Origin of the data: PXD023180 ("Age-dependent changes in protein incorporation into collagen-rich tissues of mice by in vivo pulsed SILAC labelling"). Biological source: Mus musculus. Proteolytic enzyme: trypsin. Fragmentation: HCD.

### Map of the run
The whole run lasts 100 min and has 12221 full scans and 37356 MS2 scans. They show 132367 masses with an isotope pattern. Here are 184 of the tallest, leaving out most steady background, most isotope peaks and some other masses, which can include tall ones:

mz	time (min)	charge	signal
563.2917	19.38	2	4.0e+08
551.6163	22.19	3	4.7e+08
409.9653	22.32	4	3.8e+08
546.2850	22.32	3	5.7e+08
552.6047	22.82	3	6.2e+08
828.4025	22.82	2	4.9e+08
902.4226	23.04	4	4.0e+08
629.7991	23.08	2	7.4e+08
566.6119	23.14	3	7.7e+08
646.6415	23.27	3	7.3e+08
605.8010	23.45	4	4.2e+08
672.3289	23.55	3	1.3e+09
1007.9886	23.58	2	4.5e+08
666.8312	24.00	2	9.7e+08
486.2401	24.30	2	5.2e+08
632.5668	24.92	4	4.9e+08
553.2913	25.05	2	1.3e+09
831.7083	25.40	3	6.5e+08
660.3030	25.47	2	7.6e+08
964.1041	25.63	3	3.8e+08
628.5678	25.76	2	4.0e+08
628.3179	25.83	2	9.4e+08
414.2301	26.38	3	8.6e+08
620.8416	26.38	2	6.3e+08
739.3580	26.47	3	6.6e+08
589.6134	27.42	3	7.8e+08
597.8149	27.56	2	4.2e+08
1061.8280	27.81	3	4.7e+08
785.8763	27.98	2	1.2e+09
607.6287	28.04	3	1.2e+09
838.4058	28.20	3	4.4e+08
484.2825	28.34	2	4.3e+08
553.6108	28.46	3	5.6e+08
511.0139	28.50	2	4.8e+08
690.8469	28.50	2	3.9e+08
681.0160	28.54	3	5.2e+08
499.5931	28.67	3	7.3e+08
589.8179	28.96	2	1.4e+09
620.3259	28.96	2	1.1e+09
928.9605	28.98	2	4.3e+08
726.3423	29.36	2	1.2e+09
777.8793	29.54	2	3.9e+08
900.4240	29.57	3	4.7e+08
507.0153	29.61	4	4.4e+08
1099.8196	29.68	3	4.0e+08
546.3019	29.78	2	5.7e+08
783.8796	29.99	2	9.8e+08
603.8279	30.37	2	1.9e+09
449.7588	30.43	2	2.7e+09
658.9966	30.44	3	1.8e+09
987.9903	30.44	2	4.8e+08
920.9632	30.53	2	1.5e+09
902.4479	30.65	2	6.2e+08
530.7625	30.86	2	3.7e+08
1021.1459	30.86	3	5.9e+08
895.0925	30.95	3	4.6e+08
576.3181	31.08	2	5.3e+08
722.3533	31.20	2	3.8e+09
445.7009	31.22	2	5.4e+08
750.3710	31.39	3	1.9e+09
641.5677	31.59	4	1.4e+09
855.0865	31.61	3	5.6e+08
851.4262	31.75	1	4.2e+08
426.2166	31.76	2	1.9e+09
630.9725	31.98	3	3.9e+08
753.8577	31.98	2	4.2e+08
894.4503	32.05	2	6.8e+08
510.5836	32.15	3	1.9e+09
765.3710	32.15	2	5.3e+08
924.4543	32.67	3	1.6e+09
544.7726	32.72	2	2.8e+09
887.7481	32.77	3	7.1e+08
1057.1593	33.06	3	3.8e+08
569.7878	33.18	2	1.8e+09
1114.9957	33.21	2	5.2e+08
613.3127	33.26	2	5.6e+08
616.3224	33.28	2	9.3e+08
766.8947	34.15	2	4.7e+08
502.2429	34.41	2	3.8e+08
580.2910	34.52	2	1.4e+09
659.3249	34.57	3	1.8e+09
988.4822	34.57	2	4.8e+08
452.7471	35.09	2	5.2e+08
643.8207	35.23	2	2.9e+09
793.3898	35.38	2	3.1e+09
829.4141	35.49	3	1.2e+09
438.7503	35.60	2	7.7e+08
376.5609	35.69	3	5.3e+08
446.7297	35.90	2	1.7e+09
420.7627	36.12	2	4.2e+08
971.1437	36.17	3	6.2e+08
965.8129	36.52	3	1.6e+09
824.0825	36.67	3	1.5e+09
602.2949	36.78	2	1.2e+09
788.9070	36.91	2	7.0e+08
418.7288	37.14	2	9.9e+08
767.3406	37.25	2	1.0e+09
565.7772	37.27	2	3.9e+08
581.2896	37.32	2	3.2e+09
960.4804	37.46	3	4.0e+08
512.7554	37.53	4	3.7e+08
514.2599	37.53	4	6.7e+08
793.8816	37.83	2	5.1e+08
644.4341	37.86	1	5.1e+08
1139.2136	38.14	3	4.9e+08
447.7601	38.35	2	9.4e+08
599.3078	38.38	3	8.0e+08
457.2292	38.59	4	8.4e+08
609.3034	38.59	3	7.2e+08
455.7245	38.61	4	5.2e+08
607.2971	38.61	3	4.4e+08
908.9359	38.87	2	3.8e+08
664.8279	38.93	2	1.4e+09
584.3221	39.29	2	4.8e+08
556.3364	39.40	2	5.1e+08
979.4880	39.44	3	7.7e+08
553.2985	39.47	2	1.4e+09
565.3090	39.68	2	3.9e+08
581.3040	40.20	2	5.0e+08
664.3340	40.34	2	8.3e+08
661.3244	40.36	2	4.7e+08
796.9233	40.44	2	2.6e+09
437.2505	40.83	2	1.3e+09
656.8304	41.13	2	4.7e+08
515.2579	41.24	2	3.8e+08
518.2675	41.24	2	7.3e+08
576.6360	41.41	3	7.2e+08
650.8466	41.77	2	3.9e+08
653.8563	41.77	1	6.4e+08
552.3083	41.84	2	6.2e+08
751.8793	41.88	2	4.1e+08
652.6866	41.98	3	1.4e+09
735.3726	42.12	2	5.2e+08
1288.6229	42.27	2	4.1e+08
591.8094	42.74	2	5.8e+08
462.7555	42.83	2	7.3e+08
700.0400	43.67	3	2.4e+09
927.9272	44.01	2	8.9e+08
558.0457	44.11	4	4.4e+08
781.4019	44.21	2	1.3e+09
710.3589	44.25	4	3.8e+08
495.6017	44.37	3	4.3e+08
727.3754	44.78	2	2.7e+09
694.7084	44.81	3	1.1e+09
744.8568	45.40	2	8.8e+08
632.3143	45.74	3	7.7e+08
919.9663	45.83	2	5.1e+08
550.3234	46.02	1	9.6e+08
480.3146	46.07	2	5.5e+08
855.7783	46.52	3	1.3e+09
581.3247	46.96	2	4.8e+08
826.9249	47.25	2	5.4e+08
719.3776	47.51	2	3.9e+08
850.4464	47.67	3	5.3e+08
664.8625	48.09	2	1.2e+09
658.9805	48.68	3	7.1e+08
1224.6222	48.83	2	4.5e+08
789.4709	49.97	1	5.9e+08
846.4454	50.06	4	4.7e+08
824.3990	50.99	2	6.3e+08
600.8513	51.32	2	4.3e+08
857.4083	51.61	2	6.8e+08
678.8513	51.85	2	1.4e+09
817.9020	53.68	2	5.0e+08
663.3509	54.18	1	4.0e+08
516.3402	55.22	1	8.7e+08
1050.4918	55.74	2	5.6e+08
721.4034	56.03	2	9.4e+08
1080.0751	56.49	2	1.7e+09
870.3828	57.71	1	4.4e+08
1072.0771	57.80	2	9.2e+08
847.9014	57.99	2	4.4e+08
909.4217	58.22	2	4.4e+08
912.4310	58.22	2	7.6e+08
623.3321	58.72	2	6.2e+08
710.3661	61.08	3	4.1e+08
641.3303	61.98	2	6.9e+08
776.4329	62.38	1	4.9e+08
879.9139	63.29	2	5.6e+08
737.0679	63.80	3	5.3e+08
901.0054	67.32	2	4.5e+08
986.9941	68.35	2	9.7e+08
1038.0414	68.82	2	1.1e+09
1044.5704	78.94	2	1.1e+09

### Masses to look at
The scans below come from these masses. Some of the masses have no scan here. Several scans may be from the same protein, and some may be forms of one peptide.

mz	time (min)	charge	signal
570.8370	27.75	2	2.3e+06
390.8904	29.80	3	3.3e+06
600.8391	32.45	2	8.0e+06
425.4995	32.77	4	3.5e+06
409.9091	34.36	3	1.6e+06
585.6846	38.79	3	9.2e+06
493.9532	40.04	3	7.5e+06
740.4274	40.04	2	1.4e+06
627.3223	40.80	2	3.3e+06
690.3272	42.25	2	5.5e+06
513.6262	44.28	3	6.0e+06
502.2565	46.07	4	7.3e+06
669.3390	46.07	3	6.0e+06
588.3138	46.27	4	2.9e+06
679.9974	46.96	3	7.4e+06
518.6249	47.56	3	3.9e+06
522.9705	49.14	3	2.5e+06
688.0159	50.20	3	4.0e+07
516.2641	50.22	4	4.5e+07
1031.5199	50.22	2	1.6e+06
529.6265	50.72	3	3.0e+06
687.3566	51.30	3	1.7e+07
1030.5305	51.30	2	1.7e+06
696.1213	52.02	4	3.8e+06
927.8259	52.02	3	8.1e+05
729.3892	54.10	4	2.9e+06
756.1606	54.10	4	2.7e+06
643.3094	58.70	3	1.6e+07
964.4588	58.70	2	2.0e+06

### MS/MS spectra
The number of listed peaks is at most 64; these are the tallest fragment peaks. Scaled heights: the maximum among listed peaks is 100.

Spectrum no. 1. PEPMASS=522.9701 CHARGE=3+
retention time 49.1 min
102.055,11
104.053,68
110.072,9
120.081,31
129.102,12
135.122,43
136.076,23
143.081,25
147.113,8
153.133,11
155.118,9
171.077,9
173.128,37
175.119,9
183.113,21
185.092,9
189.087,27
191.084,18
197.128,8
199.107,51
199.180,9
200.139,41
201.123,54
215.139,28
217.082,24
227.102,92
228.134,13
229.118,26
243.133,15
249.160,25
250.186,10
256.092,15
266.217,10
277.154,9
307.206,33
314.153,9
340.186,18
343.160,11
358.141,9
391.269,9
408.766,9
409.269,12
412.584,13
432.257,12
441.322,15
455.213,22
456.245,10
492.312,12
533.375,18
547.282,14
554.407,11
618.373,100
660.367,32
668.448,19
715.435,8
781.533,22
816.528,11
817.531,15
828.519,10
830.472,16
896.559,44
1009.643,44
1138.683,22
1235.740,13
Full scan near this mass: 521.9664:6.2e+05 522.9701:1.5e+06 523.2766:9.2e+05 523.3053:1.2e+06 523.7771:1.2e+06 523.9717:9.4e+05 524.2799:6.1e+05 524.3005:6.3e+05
Match: ISMPEIDLNLK[+6.0201]GPK[+6.0201]
Match confidence: very high, 99%
From: AHNAK nucleoprotein (Ahnak, E9Q616)
Assignments: 102.055 imm E, 104.053 imm M, 135.122 y(1)-H2O, 153.133 y(1), 173.128 a(2), 183.113 b(2)-H2O, 201.123 b(2), 250.186 y(2), 307.206 y(3), 314.153 b(3)-H2O, 340.186 PEI internal, 343.160 DLN internal, 358.141 MPE internal, 391.269 y(7)++, 412.584 y(11)+++, 441.322 y(4), 455.213 PEID internal, 456.245 IDLN internal, 554.407 y(5), 618.373 y(11)++, 668.448 y(6), 781.533 y(7), 896.559 y(8), 1009.643 y(9), 1138.683 y(10), 1235.740 y(11)

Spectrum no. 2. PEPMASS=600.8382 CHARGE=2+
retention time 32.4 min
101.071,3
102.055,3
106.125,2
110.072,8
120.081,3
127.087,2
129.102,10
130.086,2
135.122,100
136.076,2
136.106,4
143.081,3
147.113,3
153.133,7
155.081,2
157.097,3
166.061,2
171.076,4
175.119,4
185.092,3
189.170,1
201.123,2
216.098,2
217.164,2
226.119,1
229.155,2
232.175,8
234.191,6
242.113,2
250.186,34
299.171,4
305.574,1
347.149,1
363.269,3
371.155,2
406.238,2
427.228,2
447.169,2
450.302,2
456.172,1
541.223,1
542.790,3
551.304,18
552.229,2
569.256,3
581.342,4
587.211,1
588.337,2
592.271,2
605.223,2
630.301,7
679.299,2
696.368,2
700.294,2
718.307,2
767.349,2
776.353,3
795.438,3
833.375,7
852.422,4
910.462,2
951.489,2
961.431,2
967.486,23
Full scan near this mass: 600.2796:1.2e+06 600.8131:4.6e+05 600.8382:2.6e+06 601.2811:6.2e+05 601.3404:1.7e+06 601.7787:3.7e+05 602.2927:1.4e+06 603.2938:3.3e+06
Match: VK[+6.0201]GDVDMSLPK[+6.0201]
Match confidence: very high, 99%
From: AHNAK nucleoprotein (Ahnak, E9Q616)
Assignments: 135.122 y(1)-H2O, 136.106 y(1)-NH3, 153.133 y(1), 217.164 b(2)-NH3, 232.175 y(2)-H2O, 234.191 b(2), 250.186 y(2), 363.269 y(3), 406.238 b(4), 450.302 y(4), 542.790 y(10)-NH3++, 551.304 y(10)++, 581.342 y(5), 696.368 y(6), 795.438 y(7), 910.462 y(8), 951.489 b(9), 967.486 y(9)

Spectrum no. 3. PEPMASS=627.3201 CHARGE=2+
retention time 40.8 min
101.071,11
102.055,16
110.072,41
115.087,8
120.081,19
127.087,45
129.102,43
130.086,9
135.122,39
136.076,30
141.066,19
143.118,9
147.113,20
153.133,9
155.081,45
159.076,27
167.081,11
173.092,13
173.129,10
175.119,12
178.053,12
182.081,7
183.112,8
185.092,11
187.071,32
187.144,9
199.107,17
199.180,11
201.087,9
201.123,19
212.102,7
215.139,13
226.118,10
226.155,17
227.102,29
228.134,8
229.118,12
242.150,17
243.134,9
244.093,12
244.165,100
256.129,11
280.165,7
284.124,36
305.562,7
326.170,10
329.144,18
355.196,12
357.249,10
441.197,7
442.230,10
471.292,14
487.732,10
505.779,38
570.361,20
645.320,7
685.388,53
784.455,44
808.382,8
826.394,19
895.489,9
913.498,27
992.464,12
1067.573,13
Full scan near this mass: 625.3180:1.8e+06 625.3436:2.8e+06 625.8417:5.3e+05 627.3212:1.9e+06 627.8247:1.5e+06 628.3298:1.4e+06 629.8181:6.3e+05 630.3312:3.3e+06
Match: GEGPEVDVNLPK
Match confidence: very high, 99%
From: AHNAK nucleoprotein (Ahnak, E9Q616)
Assignments: 102.055 imm E, 129.102 y(1)-H2O, 130.086 y(1)-NH3, 147.113 y(1), 159.076 a(2), 187.071 b(2), 226.155 y(2)-H2O, 244.093 b(3), 244.165 y(2), 284.124 EGP internal, 326.170 PEV internal, 329.144 DVN internal, 357.249 y(3), 441.197 PEVD internal, 442.230 DVNL internal, 471.292 y(4), 505.779 y(9)++, 570.361 y(5), 685.388 y(6), 784.455 y(7), 895.489 y(8)-H2O, 913.498 y(8), 992.464 b(10)-H2O, 1067.573 y(10)

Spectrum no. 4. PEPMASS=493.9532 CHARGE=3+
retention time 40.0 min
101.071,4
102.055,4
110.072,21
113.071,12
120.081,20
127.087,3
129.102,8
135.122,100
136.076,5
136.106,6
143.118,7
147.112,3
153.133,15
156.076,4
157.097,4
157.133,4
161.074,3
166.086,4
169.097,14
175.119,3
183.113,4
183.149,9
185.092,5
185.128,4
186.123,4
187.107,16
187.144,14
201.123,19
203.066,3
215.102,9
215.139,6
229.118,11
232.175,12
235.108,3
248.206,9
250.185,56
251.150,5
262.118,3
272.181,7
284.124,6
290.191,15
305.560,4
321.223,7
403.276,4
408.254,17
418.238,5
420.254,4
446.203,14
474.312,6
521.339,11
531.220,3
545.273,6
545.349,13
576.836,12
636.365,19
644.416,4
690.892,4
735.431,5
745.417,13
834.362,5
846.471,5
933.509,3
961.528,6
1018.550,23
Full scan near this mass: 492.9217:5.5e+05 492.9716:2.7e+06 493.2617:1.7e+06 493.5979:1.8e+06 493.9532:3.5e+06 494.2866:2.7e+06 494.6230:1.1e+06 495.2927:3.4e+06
Match: VDLK[+6.0201]GPEVDISAPK[+6.0201]
Match confidence: very high, 99%
From: AHNAK nucleoprotein (Ahnak, E9Q616)
Assignments: 102.055 imm E, 135.122 y(1)-H2O, 136.106 y(1)-NH3, 153.133 y(1), 187.107 a(2), 215.102 b(2), 232.175 y(2)-H2O, 250.185 y(2), 284.124 GPE internal, 321.223 y(3), 408.254 y(4), 418.238 K[+6.0201]GPE internal, 420.254 DLK[+6.0201]G internal, 521.339 y(5), 576.836 y(11)++, 636.365 y(6), 690.892 y(13)++, 735.431 y(7), 745.417 b(7), 846.471 y(8)-H2O, 961.528 y(9), 1018.550 y(10)

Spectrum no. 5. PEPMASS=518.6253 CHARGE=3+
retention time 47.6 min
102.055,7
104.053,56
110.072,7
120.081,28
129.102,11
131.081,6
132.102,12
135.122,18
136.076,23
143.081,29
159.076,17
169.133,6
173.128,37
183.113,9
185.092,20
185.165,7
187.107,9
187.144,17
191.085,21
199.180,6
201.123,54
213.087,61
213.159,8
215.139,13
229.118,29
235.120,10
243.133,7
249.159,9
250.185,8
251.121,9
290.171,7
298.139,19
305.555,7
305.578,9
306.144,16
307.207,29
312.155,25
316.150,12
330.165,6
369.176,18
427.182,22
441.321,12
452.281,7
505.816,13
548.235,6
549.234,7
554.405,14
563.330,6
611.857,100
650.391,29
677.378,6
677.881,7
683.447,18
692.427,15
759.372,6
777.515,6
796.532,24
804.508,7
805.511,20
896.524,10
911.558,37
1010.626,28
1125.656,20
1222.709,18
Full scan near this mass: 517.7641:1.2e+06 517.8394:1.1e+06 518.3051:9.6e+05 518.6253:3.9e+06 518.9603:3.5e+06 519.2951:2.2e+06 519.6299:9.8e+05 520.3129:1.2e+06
Match: ISMPDVDLELK[+6.0201]GPK[+6.0201]
Match confidence: very high, 99%
From: AHNAK nucleoprotein (Ahnak, E9Q616)
Assignments: 102.055 imm E, 104.053 imm M, 135.122 y(1)-H2O, 173.128 a(2), 183.113 b(2)-H2O, 185.092 PD-CO internal, 201.123 b(2), 213.087 PD internal, 215.139 LE-CO internal, 229.118 DL internal, 243.133 LE internal, 250.185 y(2), 307.207 y(3), 312.155 PDV internal, 427.182 PDVD internal, 441.321 y(4), 505.816 y(9)++, 554.405 y(5), 563.330 y(10)++, 611.857 y(11)++, 677.378 y(12)++, 677.881 y(12)++ isotope, 683.447 y(6), 796.532 y(7), 911.558 y(8), 1010.626 y(9), 1125.656 y(10), 1222.709 y(11)

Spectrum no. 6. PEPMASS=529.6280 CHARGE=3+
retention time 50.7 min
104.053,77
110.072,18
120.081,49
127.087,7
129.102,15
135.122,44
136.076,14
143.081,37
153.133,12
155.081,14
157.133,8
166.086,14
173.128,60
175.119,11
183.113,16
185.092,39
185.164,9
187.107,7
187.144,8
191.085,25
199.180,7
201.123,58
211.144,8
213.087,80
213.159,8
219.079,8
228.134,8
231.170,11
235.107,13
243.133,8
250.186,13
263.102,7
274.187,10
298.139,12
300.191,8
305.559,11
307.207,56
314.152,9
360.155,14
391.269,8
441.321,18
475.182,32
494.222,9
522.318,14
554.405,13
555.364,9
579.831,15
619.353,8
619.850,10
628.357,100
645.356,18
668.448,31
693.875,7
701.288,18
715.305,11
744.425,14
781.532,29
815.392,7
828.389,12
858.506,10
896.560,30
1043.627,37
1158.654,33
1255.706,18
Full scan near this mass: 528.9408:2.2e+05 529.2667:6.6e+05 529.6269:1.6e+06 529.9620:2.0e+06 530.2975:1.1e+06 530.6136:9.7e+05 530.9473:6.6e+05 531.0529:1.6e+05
Match: ISMPDFDLNLK[+6.0201]GPK[+6.0201]
Match confidence: very high, 99%
From: AHNAK nucleoprotein (Ahnak, E9Q616)
Assignments: 104.053 imm M, 120.081 imm F, 127.087 GP-CO internal, 135.122 y(1)-H2O, 153.133 y(1), 155.081 GP internal, 173.128 a(2), 183.113 b(2)-H2O, 185.092 PD-CO internal, 191.085 SM-CO internal, 201.123 b(2), 213.087 PD internal, 219.079 SM internal, 228.134 LN internal, 235.107 DF-CO internal, 250.186 y(2), 263.102 DF internal, 307.207 y(3), 314.152 b(3)-H2O, 360.155 PDF internal, 391.269 y(7)++, 441.321 y(4), 475.182 PDFD internal, 522.318 y(9)++, 554.405 y(5), 579.831 y(10)++, 619.353 y(11)-H2O++, 619.850 y(11)-NH3++, 628.357 y(11)++, 668.448 y(6), 693.875 y(12)++, 781.532 y(7), 896.560 y(8), 1043.627 y(9), 1158.654 y(10), 1255.706 y(11)

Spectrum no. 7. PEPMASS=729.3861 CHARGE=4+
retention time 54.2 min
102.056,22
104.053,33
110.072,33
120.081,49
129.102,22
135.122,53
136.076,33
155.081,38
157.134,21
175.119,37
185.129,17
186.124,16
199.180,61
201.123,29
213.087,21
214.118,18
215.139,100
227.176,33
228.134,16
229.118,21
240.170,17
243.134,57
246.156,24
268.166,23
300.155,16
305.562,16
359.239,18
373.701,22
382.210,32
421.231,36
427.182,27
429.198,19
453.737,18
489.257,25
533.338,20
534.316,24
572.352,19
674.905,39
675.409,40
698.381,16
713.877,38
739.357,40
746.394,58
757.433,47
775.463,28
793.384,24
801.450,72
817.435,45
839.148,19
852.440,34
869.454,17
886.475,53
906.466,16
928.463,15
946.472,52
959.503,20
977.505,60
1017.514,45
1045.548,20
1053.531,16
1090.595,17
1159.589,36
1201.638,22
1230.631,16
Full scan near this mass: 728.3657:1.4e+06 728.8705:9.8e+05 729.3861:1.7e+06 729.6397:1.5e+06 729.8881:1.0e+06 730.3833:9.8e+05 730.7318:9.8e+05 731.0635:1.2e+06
Match: LEGEIK[+6.0201]VPDVDISSPGINVEAPDIHMK[+6.0201]
Match confidence: very high, 99%
From: AHNAK nucleoprotein (Ahnak, E9Q616)
Assignments: 102.056 imm E, 104.053 imm M, 110.072 imm H, 135.122 y(1)-H2O, 215.139 a(2), 243.134 b(2), 268.166 PGI internal, 300.155 b(3), 373.701 y(6)++, 382.210 PGIN internal, 421.231 y(3), 427.182 PDVD internal, 429.198 b(4), 534.316 y(4), 713.877 y(13)++, 746.394 y(6), 775.463 b(7), 817.435 y(7), 928.463 y(8)-H2O, 946.472 y(8), 1045.548 y(9), 1159.589 y(10), 1201.638 b(11)

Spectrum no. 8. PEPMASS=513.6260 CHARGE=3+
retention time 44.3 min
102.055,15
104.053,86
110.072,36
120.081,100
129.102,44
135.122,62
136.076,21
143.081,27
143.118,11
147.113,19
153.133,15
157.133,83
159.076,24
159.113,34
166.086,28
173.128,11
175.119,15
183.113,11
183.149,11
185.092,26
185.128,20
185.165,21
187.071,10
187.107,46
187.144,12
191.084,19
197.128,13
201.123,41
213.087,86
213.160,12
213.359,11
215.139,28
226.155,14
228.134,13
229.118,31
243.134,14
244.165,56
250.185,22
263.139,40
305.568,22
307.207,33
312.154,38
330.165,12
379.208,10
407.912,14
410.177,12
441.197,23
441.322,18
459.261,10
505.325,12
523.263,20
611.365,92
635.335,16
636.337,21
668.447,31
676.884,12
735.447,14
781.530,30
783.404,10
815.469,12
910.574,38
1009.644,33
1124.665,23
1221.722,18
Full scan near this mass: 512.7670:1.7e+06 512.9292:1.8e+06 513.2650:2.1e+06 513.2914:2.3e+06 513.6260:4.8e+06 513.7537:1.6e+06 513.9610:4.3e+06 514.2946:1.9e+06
Match: VSMPDVELNLK[+6.0201]GPK[+6.0201]
Match confidence: very high, 99%
From: AHNAK nucleoprotein (Ahnak, E9Q616)
Assignments: 102.055 imm E, 104.053 imm M, 135.122 y(1)-H2O, 153.133 y(1), 159.113 a(2), 187.107 b(2), 250.185 y(2), 307.207 y(3), 312.154 PDV internal, 407.912 y(11)+++, 441.197 PDVE internal, 441.322 y(4), 505.325 y(9)++, 611.365 y(11)++, 636.337 b(12)-H2O++, 668.447 y(6), 676.884 y(12)++, 781.530 y(7), 910.574 y(8), 1009.644 y(9), 1124.665 y(10), 1221.722 y(11)

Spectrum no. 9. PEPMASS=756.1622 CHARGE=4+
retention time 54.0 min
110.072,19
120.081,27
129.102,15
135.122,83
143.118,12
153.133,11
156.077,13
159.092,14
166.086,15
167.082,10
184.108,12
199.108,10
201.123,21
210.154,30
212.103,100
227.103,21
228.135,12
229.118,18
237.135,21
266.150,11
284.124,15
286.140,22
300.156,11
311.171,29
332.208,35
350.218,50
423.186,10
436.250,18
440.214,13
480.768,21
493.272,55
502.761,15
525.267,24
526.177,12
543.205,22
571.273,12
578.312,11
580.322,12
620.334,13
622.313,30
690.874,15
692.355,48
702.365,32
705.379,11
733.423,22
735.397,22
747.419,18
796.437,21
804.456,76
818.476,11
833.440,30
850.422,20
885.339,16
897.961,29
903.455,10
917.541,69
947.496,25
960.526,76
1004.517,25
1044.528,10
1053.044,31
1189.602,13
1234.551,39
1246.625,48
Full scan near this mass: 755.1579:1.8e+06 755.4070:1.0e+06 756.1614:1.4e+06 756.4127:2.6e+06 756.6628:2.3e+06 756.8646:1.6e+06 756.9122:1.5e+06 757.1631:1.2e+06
Match: VK[+6.0201]GDVDLALPNVEGDLK[+6.0201]GPEIDIEGPEGK[+6.0201]
Match confidence: very high, 99%
From: AHNAK nucleoprotein (Ahnak, E9Q616)
Assignments: 135.122 y(1)-H2O, 153.133 y(1), 210.154 y(2), 284.124 GPE internal, 286.140 VEG internal, 300.156 DLA internal, 311.171 PNV internal, 436.250 y(4), 440.214 PNVE internal, 493.272 y(5), 620.334 b(6), 622.313 y(6), 690.874 y(13)++, 702.365 y(20)+++, 733.423 b(7), 735.397 y(7), 747.419 y(14)++, 804.456 b(8), 833.440 y(16)++, 850.422 y(8), 897.961 y(17)++, 917.541 b(9), 947.496 y(18)++, 1004.517 y(19)++, 1044.528 y(20)-NH3++, 1053.044 y(20)++, 1189.602 y(11), 1246.625 y(12)

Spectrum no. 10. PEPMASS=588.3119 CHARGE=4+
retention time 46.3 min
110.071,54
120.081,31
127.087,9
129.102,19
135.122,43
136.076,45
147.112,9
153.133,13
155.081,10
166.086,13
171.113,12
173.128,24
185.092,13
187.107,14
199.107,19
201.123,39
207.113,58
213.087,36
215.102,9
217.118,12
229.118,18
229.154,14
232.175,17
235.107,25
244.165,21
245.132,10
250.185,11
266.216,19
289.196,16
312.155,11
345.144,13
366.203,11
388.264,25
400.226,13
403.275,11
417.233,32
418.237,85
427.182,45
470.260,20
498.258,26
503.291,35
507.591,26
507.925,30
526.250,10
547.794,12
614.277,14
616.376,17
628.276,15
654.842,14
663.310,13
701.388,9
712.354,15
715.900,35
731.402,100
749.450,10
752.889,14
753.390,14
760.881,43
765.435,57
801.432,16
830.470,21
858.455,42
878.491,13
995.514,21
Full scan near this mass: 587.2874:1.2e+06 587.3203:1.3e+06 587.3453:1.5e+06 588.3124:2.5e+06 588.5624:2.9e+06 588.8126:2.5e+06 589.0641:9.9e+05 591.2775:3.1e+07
Match: GPK[+6.0201]VDIDVPDVDVHGPDWHLK[+6.0201]
Match confidence: very high, 99%
From: AHNAK nucleoprotein (Ahnak, E9Q616)
Assignments: 110.071 imm H, 127.087 a(2), 135.122 y(1)-H2O, 153.133 y(1), 155.081 b(2), 266.216 y(2), 289.196 b(3), 312.155 DVP internal, 366.203 b(7)++, 388.264 b(4), 403.275 y(3), 427.182 DVPD internal, 498.258 y(8)++, 503.291 b(5), 507.591 y(13)+++, 507.925 y(13)+++ isotope, 526.250 PDVDV internal, 547.794 y(9)++, 616.376 b(6), 654.842 y(11)++, 663.310 PDVDVH internal, 712.354 y(12)++, 731.402 b(7), 760.881 y(13)++, 801.432 y(6), 830.470 b(8), 858.455 y(7), 995.514 y(8)

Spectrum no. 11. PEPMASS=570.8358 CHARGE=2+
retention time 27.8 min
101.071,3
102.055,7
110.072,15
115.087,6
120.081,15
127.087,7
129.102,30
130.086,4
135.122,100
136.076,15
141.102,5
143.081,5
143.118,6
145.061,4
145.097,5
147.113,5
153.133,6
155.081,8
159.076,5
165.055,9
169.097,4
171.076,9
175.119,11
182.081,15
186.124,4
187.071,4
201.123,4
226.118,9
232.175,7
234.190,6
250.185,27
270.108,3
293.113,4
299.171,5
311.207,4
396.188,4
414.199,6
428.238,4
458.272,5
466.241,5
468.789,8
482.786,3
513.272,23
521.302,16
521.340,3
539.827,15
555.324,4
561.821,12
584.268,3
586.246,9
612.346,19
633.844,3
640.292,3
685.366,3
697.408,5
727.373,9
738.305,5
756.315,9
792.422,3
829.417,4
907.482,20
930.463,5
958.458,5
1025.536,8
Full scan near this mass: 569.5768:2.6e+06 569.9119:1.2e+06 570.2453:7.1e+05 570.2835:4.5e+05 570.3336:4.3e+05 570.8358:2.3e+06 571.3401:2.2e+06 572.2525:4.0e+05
Match: VK[+6.0201]GDVDASLPK[+6.0201]
Match confidence: very high, 99%
From: AHNAK nucleoprotein (Ahnak, E9Q616)
Assignments: 135.122 y(1)-H2O, 153.133 y(1), 232.175 y(2)-H2O, 234.190 b(2), 250.185 y(2), 521.302 y(10)++, 521.340 y(5), 907.482 y(9)

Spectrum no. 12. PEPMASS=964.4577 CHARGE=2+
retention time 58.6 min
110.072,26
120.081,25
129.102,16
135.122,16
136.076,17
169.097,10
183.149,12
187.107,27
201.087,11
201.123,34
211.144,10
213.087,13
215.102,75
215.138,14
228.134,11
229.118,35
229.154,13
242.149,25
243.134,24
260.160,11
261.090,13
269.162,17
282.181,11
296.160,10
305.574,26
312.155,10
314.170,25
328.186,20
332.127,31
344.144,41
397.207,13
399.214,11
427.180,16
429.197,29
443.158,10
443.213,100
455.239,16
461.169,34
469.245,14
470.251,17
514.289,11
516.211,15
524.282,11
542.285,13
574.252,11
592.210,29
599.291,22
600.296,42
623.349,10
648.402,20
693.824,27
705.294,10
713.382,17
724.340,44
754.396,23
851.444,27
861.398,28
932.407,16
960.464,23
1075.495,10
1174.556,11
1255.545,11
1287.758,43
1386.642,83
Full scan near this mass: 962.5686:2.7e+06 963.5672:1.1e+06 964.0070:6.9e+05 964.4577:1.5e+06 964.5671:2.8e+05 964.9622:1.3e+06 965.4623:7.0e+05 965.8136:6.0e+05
Match: VDIDVPDVDVHGPDWHL
Match confidence: high, 90%
From: AHNAK nucleoprotein (Ahnak, E9Q616)
Assignments: 110.072 imm H, 187.107 a(2), 215.102 b(2), 269.162 y(2), 312.155 DVP internal, 314.170 VDV internal, 328.186 b(3), 344.144 DID internal, 427.180 DVPD internal, 429.197 DVDV internal, 443.213 b(4), 455.239 y(3), 514.289 a(5), 542.285 b(5), 693.824 y(12)++, 724.340 y(6), 861.398 y(7), 960.464 y(8), 1075.495 y(9), 1174.556 y(10), 1386.642 y(12)

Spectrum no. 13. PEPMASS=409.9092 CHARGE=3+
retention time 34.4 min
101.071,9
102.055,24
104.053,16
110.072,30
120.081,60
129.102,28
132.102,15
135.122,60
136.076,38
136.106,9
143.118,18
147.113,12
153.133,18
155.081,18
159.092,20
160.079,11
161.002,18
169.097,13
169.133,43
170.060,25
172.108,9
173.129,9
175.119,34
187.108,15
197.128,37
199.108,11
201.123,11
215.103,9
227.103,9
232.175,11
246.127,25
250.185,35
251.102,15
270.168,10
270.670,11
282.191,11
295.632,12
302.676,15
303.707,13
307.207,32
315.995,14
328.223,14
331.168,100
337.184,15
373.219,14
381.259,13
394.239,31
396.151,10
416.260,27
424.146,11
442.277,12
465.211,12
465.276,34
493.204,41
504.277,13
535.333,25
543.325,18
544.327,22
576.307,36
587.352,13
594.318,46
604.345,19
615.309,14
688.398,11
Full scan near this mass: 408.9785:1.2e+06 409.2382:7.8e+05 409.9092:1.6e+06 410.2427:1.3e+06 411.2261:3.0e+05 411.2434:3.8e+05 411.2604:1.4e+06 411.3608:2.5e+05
Match: FK[+6.0201]VPGVEASGPK[+6.0201]
Match confidence: very high, 99%
From: AHNAK nucleoprotein (Ahnak, E9Q616)
Assignments: 102.055 imm E, 120.081 imm F, 135.122 y(1)-H2O, 136.106 y(1)-NH3, 153.133 y(1), 232.175 y(2)-H2O, 250.185 y(2), 282.191 b(2), 307.207 y(3), 373.219 b(7)-H2O++, 381.259 b(3), 394.239 y(4), 465.276 y(5), 535.333 b(5), 576.307 y(6)-H2O, 594.318 y(6)

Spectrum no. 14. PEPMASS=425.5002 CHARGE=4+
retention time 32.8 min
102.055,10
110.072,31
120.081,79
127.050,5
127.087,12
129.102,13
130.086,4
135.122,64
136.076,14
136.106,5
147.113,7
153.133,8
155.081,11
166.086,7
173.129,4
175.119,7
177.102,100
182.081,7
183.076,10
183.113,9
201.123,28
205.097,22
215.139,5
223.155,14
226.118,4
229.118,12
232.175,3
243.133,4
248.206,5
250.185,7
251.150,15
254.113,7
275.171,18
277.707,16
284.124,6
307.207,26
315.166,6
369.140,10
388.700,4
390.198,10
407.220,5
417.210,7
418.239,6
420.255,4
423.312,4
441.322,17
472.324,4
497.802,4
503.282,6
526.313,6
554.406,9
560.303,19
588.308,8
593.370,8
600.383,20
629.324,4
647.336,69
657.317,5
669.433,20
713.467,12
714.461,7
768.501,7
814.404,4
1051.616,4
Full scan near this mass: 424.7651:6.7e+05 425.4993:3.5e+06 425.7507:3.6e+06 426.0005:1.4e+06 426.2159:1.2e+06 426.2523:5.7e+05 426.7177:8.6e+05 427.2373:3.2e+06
Match: VEGDIK[+6.0201]GPEVDIK[+6.0201]GPK[+6.0201]
Match confidence: low, 50%
Next best: VEGDLK[+6.0201]GPEVDIK[+6.0201]GPK[+6.0201] [low, 50%]
I/L variants: identical fragment masses.
From: AHNAK nucleoprotein (Ahnak, E9Q616)
Assignments for the first candidate: 102.055 imm E, 135.122 y(1)-H2O, 136.106 y(1)-NH3, 153.133 y(1), 201.123 a(2), 229.118 b(2), 232.175 y(2)-H2O, 250.185 y(2), 277.707 y(5)++, 284.124 GPE internal, 307.207 y(3), 418.239 K[+6.0201]GPE internal, 420.255 GDIK[+6.0201] internal, 423.312 y(4)-H2O, 441.322 y(4), 497.802 y(9)++, 526.313 y(10)++, 554.406 y(5), 593.370 y(11)++, 669.433 y(6), 768.501 y(7), 1051.616 y(10)

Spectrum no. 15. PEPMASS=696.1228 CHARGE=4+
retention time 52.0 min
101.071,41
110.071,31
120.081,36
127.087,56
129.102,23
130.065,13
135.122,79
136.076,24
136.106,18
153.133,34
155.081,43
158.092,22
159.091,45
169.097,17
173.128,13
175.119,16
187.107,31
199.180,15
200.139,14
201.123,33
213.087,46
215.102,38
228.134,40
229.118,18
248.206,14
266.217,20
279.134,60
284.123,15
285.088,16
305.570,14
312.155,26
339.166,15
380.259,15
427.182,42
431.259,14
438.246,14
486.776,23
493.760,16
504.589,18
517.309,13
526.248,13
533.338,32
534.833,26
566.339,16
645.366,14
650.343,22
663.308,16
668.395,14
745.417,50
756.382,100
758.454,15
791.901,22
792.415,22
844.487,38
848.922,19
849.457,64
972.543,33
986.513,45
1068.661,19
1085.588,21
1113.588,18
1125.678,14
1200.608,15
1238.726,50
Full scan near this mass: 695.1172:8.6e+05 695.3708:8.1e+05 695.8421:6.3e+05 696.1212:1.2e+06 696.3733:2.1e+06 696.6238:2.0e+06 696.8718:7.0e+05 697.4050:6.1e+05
Match: VDIK[+6.0201]APDVQLNAPDVDVHGPEWNLK[+6.0201]
Match confidence: very high, 99%
From: AHNAK nucleoprotein (Ahnak, E9Q616)
Assignments: 101.071 imm Q, 110.071 imm H, 127.087 GP-CO internal, 135.122 y(1)-H2O, 136.106 y(1)-NH3, 153.133 y(1), 155.081 GP internal, 159.091 imm W, 169.097 AP internal, 187.107 a(2), 200.139 VQ-CO internal, 201.123 DI-CO internal, 213.087 PD internal, 215.102 b(2), 228.134 VQ internal, 229.118 DI internal, 248.206 y(2)-H2O, 266.217 y(2), 284.123 APD internal, 312.155 PDV internal, 380.259 y(3), 427.182 PDVD internal, 486.776 b(9)++, 493.760 y(8)++, 504.589 y(13)+++, 526.248 PDVDV internal, 533.338 b(5), 566.339 y(4), 650.343 y(11)++, 663.308 PDVDVH internal, 745.417 b(7), 756.382 y(13)++, 791.901 y(14)++, 844.487 b(8), 848.922 y(15)++, 849.457 y(7), 972.543 b(9), 986.513 y(8), 1085.588 y(9), 1200.608 y(10)

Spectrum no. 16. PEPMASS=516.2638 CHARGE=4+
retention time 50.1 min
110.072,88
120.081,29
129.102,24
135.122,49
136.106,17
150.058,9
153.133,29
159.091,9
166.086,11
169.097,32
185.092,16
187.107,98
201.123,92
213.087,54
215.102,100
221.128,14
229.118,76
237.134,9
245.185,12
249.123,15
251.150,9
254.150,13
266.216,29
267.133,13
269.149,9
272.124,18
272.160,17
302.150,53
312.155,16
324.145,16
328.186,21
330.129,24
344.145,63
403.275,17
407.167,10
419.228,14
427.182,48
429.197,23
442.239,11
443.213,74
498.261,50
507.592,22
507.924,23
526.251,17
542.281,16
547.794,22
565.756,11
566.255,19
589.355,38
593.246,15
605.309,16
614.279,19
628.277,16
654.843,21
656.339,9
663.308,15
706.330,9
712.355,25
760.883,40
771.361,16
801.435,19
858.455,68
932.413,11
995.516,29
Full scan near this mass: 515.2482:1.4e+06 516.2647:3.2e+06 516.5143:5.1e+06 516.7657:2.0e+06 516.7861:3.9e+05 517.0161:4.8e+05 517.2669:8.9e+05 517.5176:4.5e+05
Compared with scan 10, this peptide measures about 288.19 Da lighter. Shared peaks include scan 10's y(7), y(8), y(8)++, y(9)++, y(11)++, y(12)++, y(13)++ and y(13)+++. Shifted by that mass: that scan's b(5) to 215.102 (b(2) here), b(6) to 328.186 (b(3) here), b(7) to 443.213 (b(4) here), b(8) to 542.281 (b(5) here).
Match: VDIDVPDVDVHGPDWHLK[+6.0201]
Match confidence: very high, 99%
From: AHNAK nucleoprotein (Ahnak, E9Q616)
Assignments: 110.072 imm H, 135.122 y(1)-H2O, 136.106 y(1)-NH3, 153.133 y(1), 159.091 imm W, 185.092 PD-CO internal, 187.107 a(2), 201.123 DI-CO internal, 213.087 PD internal, 215.102 b(2), 229.118 DI internal, 237.134 VH internal, 251.150 HL internal, 266.216 y(2), 312.155 DVP internal, 324.145 WH internal, 328.186 b(3), 330.129 DVD internal, 344.145 DID internal, 403.275 y(3), 407.167 HGPD internal, 427.182 DVPD internal, 429.197 DVDV internal, 443.213 b(4), 498.261 y(8)++, 507.592 y(13)+++, 507.924 y(13)+++ isotope, 526.251 PDVDV internal, 542.281 b(5), 547.794 y(9)++, 589.355 y(4), 605.309 y(10)++, 654.843 y(11)++, 663.308 PDVDVH internal, 712.355 y(12)++, 760.883 y(13)++, 801.435 y(6), 858.455 y(7), 995.516 y(8)

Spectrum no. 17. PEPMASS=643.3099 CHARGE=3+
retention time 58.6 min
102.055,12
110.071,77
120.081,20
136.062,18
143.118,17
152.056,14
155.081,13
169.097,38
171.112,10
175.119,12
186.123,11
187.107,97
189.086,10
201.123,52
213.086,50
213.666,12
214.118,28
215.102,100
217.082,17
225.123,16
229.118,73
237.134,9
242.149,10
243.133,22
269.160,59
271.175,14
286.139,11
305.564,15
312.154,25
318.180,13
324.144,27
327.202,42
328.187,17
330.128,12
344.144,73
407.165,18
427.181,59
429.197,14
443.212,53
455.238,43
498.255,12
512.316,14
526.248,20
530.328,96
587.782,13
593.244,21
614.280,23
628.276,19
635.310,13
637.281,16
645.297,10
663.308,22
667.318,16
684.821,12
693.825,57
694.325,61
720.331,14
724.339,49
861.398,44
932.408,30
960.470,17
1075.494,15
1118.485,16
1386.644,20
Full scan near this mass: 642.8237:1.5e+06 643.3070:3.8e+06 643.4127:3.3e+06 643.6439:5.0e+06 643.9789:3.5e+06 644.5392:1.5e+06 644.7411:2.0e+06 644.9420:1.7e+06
Same neutral mass as scan 12, in a different charge state and at about the same time. Shared peaks include that scan's y(2), y(3), y(6), y(7), y(8), y(9), y(12) and y(12)++.
Match: VDIDVPDVDVHGPDWHL
Match confidence: very high, 99%
From: AHNAK nucleoprotein (Ahnak, E9Q616)
Assignments: 110.071 imm H, 187.107 a(2), 215.102 b(2), 269.160 y(2), 312.154 DVP internal, 328.187 b(3), 330.128 DVD internal, 344.144 DID internal, 407.165 HGPD internal, 427.181 DVPD internal, 429.197 DVDV internal, 443.212 b(4), 455.238 y(3), 526.248 PDVDV internal, 587.782 y(10)++, 645.297 y(11)++, 663.308 PDVDVH internal, 667.318 y(5), 684.821 y(12)-H2O++, 693.825 y(12)++, 694.325 y(12)++ isotope, 724.339 y(6), 861.398 y(7), 960.470 y(8), 1075.494 y(9), 1386.644 y(12)

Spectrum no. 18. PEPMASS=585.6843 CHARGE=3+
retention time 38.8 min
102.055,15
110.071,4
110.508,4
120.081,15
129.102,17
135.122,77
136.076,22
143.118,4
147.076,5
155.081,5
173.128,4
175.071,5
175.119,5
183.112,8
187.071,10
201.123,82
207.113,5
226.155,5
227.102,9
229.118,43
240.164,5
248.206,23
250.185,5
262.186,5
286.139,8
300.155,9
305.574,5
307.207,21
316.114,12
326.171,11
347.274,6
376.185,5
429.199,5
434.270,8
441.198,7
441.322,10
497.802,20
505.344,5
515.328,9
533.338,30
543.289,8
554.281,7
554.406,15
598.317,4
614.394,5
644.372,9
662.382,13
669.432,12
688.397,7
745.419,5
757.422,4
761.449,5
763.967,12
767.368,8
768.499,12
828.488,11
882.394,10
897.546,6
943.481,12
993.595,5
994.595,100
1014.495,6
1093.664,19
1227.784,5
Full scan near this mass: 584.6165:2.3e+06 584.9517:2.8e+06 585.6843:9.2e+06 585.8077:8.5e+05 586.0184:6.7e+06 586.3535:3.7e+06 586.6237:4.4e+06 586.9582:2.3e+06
Match: VEGEIK[+6.0201]VPEVDIK[+6.0201]GPK[+6.0201]
Match confidence: very high, 99%
From: AHNAK nucleoprotein (Ahnak, E9Q616)
Assignments: 102.055 imm E, 135.122 y(1)-H2O, 155.081 GP internal, 187.071 EG internal, 201.123 a(2), 227.102 PE internal, 229.118 b(2), 248.206 IK[+6.0201] internal, 250.185 y(2), 286.139 b(3), 300.155 GEI internal, 307.207 y(3), 316.114 EGE internal, 326.171 VPE internal, 347.274 IK[+6.0201]V internal, 429.199 EGEI internal, 434.270 GEIK[+6.0201] internal, 441.198 PEVD internal, 441.322 y(4), 497.802 y(9)++, 554.281 PEVDI internal, 554.406 y(5), 614.394 y(11)++, 644.372 b(6)-H2O, 662.382 b(6), 669.432 y(6), 688.397 PEVDIK[+6.0201] internal, 761.449 b(7), 763.967 y(14)++, 768.499 y(7), 828.488 y(15)++, 897.546 y(8), 994.595 y(9), 1093.664 y(10), 1227.784 y(11)

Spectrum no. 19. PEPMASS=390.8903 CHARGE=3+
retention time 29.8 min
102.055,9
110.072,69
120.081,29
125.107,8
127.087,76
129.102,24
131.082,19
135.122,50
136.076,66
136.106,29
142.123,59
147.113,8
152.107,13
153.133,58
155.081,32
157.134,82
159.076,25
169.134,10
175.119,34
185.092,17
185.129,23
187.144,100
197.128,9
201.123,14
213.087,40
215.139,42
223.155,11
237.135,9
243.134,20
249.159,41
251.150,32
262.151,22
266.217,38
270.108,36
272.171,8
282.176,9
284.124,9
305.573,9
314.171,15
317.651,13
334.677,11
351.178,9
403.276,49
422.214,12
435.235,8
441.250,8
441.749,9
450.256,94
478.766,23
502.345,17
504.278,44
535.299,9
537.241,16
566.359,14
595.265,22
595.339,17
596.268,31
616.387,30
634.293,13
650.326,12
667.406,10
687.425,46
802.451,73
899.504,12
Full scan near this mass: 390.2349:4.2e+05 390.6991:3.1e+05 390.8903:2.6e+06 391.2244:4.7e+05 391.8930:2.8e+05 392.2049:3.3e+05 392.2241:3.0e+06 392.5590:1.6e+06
Match: ITGPDANVHLK[+6.0201]
Match confidence: very high, 99%
From: AHNAK nucleoprotein (Ahnak, E9Q616)
Assignments: 110.072 imm H, 135.122 y(1)-H2O, 136.106 y(1)-NH3, 153.133 y(1), 187.144 a(2), 197.128 b(2)-H2O, 215.139 b(2), 266.217 y(2), 270.108 GPD internal, 284.124 PDA internal, 351.178 NVH internal, 403.276 y(3), 422.214 ANVH internal, 441.250 y(8)-H2O++, 450.256 y(8)++, 478.766 y(9)++, 502.345 y(4), 616.387 y(5), 634.293 PDANVH internal, 687.425 y(6), 802.451 y(7), 899.504 y(8)

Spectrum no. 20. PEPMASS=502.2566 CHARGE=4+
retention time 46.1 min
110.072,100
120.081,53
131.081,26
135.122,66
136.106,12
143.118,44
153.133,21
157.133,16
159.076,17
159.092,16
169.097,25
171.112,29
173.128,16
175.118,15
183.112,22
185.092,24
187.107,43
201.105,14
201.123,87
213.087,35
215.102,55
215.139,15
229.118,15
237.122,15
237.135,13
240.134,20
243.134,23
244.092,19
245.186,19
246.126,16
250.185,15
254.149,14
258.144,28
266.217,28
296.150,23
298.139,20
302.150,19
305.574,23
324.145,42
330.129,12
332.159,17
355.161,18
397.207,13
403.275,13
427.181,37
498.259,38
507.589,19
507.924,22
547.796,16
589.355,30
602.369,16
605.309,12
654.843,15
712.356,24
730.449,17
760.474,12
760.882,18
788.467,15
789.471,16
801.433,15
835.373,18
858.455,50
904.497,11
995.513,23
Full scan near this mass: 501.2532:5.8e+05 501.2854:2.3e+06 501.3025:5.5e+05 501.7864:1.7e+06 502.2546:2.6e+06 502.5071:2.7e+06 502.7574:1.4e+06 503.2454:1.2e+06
Match: VDISAPDVDVHGPDWHLK[+6.0201]
Match confidence: very high, 99%
From: AHNAK nucleoprotein (Ahnak, E9Q616)
Assignments: 110.072 imm H, 135.122 y(1)-H2O, 136.106 y(1)-NH3, 153.133 y(1), 159.092 imm W, 187.107 a(2), 215.102 b(2), 266.217 y(2), 330.129 DVD internal, 397.207 b(4)-H2O, 403.275 y(3), 427.181 PDVD internal, 498.259 y(8)++, 507.589 y(13)+++, 507.924 y(13)+++ isotope, 547.796 y(9)++, 589.355 y(4), 605.309 y(10)++, 654.843 y(11)++, 712.356 y(12)++, 760.882 y(13)++, 801.433 y(6), 858.455 y(7), 995.513 y(8)

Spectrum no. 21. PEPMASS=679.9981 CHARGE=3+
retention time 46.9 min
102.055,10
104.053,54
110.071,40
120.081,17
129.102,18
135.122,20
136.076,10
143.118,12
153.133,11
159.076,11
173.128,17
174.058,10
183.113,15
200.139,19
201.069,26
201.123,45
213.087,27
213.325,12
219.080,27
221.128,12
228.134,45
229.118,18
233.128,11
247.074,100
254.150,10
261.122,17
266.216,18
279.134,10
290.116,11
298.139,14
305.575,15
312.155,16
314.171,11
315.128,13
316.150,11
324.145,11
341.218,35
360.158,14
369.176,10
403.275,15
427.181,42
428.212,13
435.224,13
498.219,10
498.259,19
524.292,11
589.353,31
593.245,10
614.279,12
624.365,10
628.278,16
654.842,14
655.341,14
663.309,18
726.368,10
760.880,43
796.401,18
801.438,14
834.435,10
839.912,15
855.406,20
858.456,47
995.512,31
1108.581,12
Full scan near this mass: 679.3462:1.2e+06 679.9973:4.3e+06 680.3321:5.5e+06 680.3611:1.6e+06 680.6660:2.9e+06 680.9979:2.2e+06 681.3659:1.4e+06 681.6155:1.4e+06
Match: MDISAPDVDVHGPDWHLK[+6.0201]
Match confidence: very high, 99%
From: AHNAK nucleoprotein (Ahnak, E9Q616)
Assignments: 104.053 imm M, 110.071 imm H, 135.122 y(1)-H2O, 153.133 y(1), 159.076 SA internal, 173.128 IS-CO internal, 183.113 IS-H2O internal, 201.123 IS internal, 213.087 PD internal, 219.080 a(2), 229.118 DI internal, 247.074 b(2), 266.216 y(2), 298.139 DIS-H2O internal, 312.155 PDV internal, 314.171 VDV internal, 316.150 DIS internal, 324.145 WH internal, 360.158 b(3), 403.275 y(3), 427.181 PDVD internal, 498.259 y(8)++, 589.353 y(4), 654.842 y(11)++, 655.341 y(11)++ isotope, 663.309 PDVDVH internal, 760.880 y(13)++, 796.401 y(14)++, 801.438 y(6), 839.912 y(15)++, 858.456 y(7), 995.512 y(8)

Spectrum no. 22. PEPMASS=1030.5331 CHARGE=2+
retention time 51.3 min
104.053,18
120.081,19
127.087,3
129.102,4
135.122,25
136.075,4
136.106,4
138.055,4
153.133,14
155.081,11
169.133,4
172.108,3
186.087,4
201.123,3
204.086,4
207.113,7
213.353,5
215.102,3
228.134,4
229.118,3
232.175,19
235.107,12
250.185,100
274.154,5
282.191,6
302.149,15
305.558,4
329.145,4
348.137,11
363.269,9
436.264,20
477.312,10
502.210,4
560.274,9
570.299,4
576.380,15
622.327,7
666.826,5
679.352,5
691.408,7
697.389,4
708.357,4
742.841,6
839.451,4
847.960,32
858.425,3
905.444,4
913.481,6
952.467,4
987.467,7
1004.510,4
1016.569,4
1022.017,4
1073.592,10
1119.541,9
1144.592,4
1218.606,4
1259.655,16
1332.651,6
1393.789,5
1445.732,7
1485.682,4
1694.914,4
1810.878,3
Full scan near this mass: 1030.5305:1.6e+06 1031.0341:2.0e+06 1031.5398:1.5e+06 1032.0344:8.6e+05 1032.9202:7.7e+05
Match: FSMPGFK[+6.0201]GEGPEVDVNLPK[+6.0201]
Match confidence: very high, 99%
From: AHNAK nucleoprotein (Ahnak, E9Q616)
Assignments: 104.053 imm M, 120.081 imm F, 127.087 PG-CO internal, 135.122 y(1)-H2O, 136.106 y(1)-NH3, 153.133 y(1), 155.081 PG internal, 201.123 EV-CO internal, 207.113 a(2), 215.102 VD internal, 228.134 NL internal, 229.118 EV internal, 232.175 y(2)-H2O, 235.107 b(2), 250.185 y(2), 282.191 FK[+6.0201] internal, 302.149 PGF internal, 329.145 DVN internal, 348.137 b(3)-H2O, 363.269 y(3), 436.264 PGFK[+6.0201] internal, 477.312 y(4), 502.210 b(5)-H2O, 576.380 y(5), 622.327 PGFK[+6.0201]GE internal, 691.408 y(6), 697.389 y(13)++, 742.841 b(14)++, 839.451 y(16)-NH3++, 847.960 y(16)++, 858.425 b(8), 913.481 y(17)++, 987.467 b(9), 1016.569 y(9), 1022.017 precursor-NH3++, 1073.592 y(10), 1259.655 y(12), 1694.914 y(16), 1810.878 b(17)

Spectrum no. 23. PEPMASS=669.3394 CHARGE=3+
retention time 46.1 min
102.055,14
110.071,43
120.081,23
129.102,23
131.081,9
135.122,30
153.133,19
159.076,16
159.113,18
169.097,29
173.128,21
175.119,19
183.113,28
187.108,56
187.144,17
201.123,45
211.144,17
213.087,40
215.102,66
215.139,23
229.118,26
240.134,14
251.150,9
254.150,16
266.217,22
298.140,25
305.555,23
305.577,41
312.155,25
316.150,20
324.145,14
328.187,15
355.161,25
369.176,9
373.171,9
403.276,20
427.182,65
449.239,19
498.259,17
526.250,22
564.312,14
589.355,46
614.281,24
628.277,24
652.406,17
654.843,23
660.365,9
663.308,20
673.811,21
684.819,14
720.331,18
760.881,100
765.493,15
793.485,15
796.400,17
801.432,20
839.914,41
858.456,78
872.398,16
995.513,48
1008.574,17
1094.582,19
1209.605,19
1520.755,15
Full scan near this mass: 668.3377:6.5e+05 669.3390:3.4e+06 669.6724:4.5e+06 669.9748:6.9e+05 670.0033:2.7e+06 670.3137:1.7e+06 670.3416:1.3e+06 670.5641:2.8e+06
Same neutral mass as scan 20, in a different charge state and at about the same time. The peaks in common include scan 20's y(3), y(4), y(6), y(7), y(8), y(8)++, y(11)++ and y(13)++.
Match: VDISAPDVDVHGPDWHLK[+6.0201]
Match confidence: very high, 99%
From: AHNAK nucleoprotein (Ahnak, E9Q616)
Assignments: 110.071 imm H, 131.081 SA-CO internal, 135.122 y(1)-H2O, 153.133 y(1), 159.076 SA internal, 169.097 AP internal, 173.128 IS-CO internal, 183.113 IS-H2O internal, 187.108 a(2), 201.123 IS internal, 213.087 PD internal, 215.102 b(2), 229.118 DI internal, 251.150 HL internal, 266.217 y(2), 298.140 DIS-H2O internal, 312.155 PDV internal, 316.150 DIS internal, 324.145 WH internal, 328.187 b(3), 403.276 y(3), 427.182 PDVD internal, 498.259 y(8)++, 526.250 PDVDV internal, 589.355 y(4), 654.843 y(11)++, 663.308 PDVDVH internal, 760.881 y(13)++, 796.400 y(14)++, 801.432 y(6), 839.914 y(15)++, 858.456 y(7), 995.513 y(8), 1094.582 y(9), 1209.605 y(10), 1520.755 y(13)

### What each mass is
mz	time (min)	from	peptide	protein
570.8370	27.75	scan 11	VK[+6.0201]GDVDASLPK[+6.0201]	Ahnak
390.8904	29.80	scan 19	ITGPDANVHLK[+6.0201]	Ahnak
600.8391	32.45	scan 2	VK[+6.0201]GDVDMSLPK[+6.0201]	Ahnak
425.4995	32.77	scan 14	VEGDIK[+6.0201]GPEVDIK[+6.0201]GPK[+6.0201] (I or L uncertain)	Ahnak
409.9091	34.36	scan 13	FK[+6.0201]VPGVEASGPK[+6.0201]	Ahnak
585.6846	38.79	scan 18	VEGEIK[+6.0201]VPEVDIK[+6.0201]GPK[+6.0201]	Ahnak
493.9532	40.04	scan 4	VDLK[+6.0201]GPEVDISAPK[+6.0201]	Ahnak
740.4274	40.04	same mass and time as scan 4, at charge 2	VDLK[+6.0201]GPEVDISAPK[+6.0201]	Ahnak
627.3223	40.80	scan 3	GEGPEVDVNLPK	Ahnak
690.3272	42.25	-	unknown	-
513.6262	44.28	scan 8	VSMPDVELNLK[+6.0201]GPK[+6.0201]	Ahnak
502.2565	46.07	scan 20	VDISAPDVDVHGPDWHLK[+6.0201]	Ahnak
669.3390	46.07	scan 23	VDISAPDVDVHGPDWHLK[+6.0201]	Ahnak
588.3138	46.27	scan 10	GPK[+6.0201]VDIDVPDVDVHGPDWHLK[+6.0201]	Ahnak
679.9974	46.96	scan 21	MDISAPDVDVHGPDWHLK[+6.0201]	Ahnak
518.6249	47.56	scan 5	ISMPDVDLELK[+6.0201]GPK[+6.0201]	Ahnak
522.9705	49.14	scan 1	ISMPEIDLNLK[+6.0201]GPK[+6.0201]	Ahnak
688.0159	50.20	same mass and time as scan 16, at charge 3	VDIDVPDVDVHGPDWHLK[+6.0201]	Ahnak
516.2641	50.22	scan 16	VDIDVPDVDVHGPDWHLK[+6.0201]	Ahnak
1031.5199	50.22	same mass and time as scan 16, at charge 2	VDIDVPDVDVHGPDWHLK[+6.0201]	Ahnak
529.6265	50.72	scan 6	ISMPDFDLNLK[+6.0201]GPK[+6.0201]	Ahnak
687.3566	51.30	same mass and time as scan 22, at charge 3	FSMPGFK[+6.0201]GEGPEVDVNLPK[+6.0201]	Ahnak
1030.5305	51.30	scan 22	FSMPGFK[+6.0201]GEGPEVDVNLPK[+6.0201]	Ahnak
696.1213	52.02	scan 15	VDIK[+6.0201]APDVQLNAPDVDVHGPEWNLK[+6.0201]	Ahnak
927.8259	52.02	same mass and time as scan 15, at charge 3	VDIK[+6.0201]APDVQLNAPDVDVHGPEWNLK[+6.0201]	Ahnak
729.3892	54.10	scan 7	LEGEIK[+6.0201]VPDVDISSPGINVEAPDIHMK[+6.0201]	Ahnak
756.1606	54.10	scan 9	VK[+6.0201]GDVDLALPNVEGDLK[+6.0201]GPEIDIEGPEGK[+6.0201]	Ahnak
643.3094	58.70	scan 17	VDIDVPDVDVHGPDWHL	Ahnak
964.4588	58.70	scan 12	VDIDVPDVDVHGPDWHL	Ahnak

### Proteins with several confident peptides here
- Scans 1, 2, 3, 4, 5, 6, 7, 8, 9, 10, 11, 12, 13, 14, 15, 16, 17, 18, 19, 20, 21, 22 and 23: 21 peptides of AHNAK nucleoprotein (Ahnak, E9Q616). These scans cover residues 2462-2477, 2590-2623, 2833-2843, 2886-2904, 3055-3068, 3143-3156, 3177-3201, 3948-3965, 4035-4048, 4177-4187, 4237-4279, 4412-4429, 4627-4640, 4694-4704, 4893-4919 and 4923-4934 of its 5656 residues.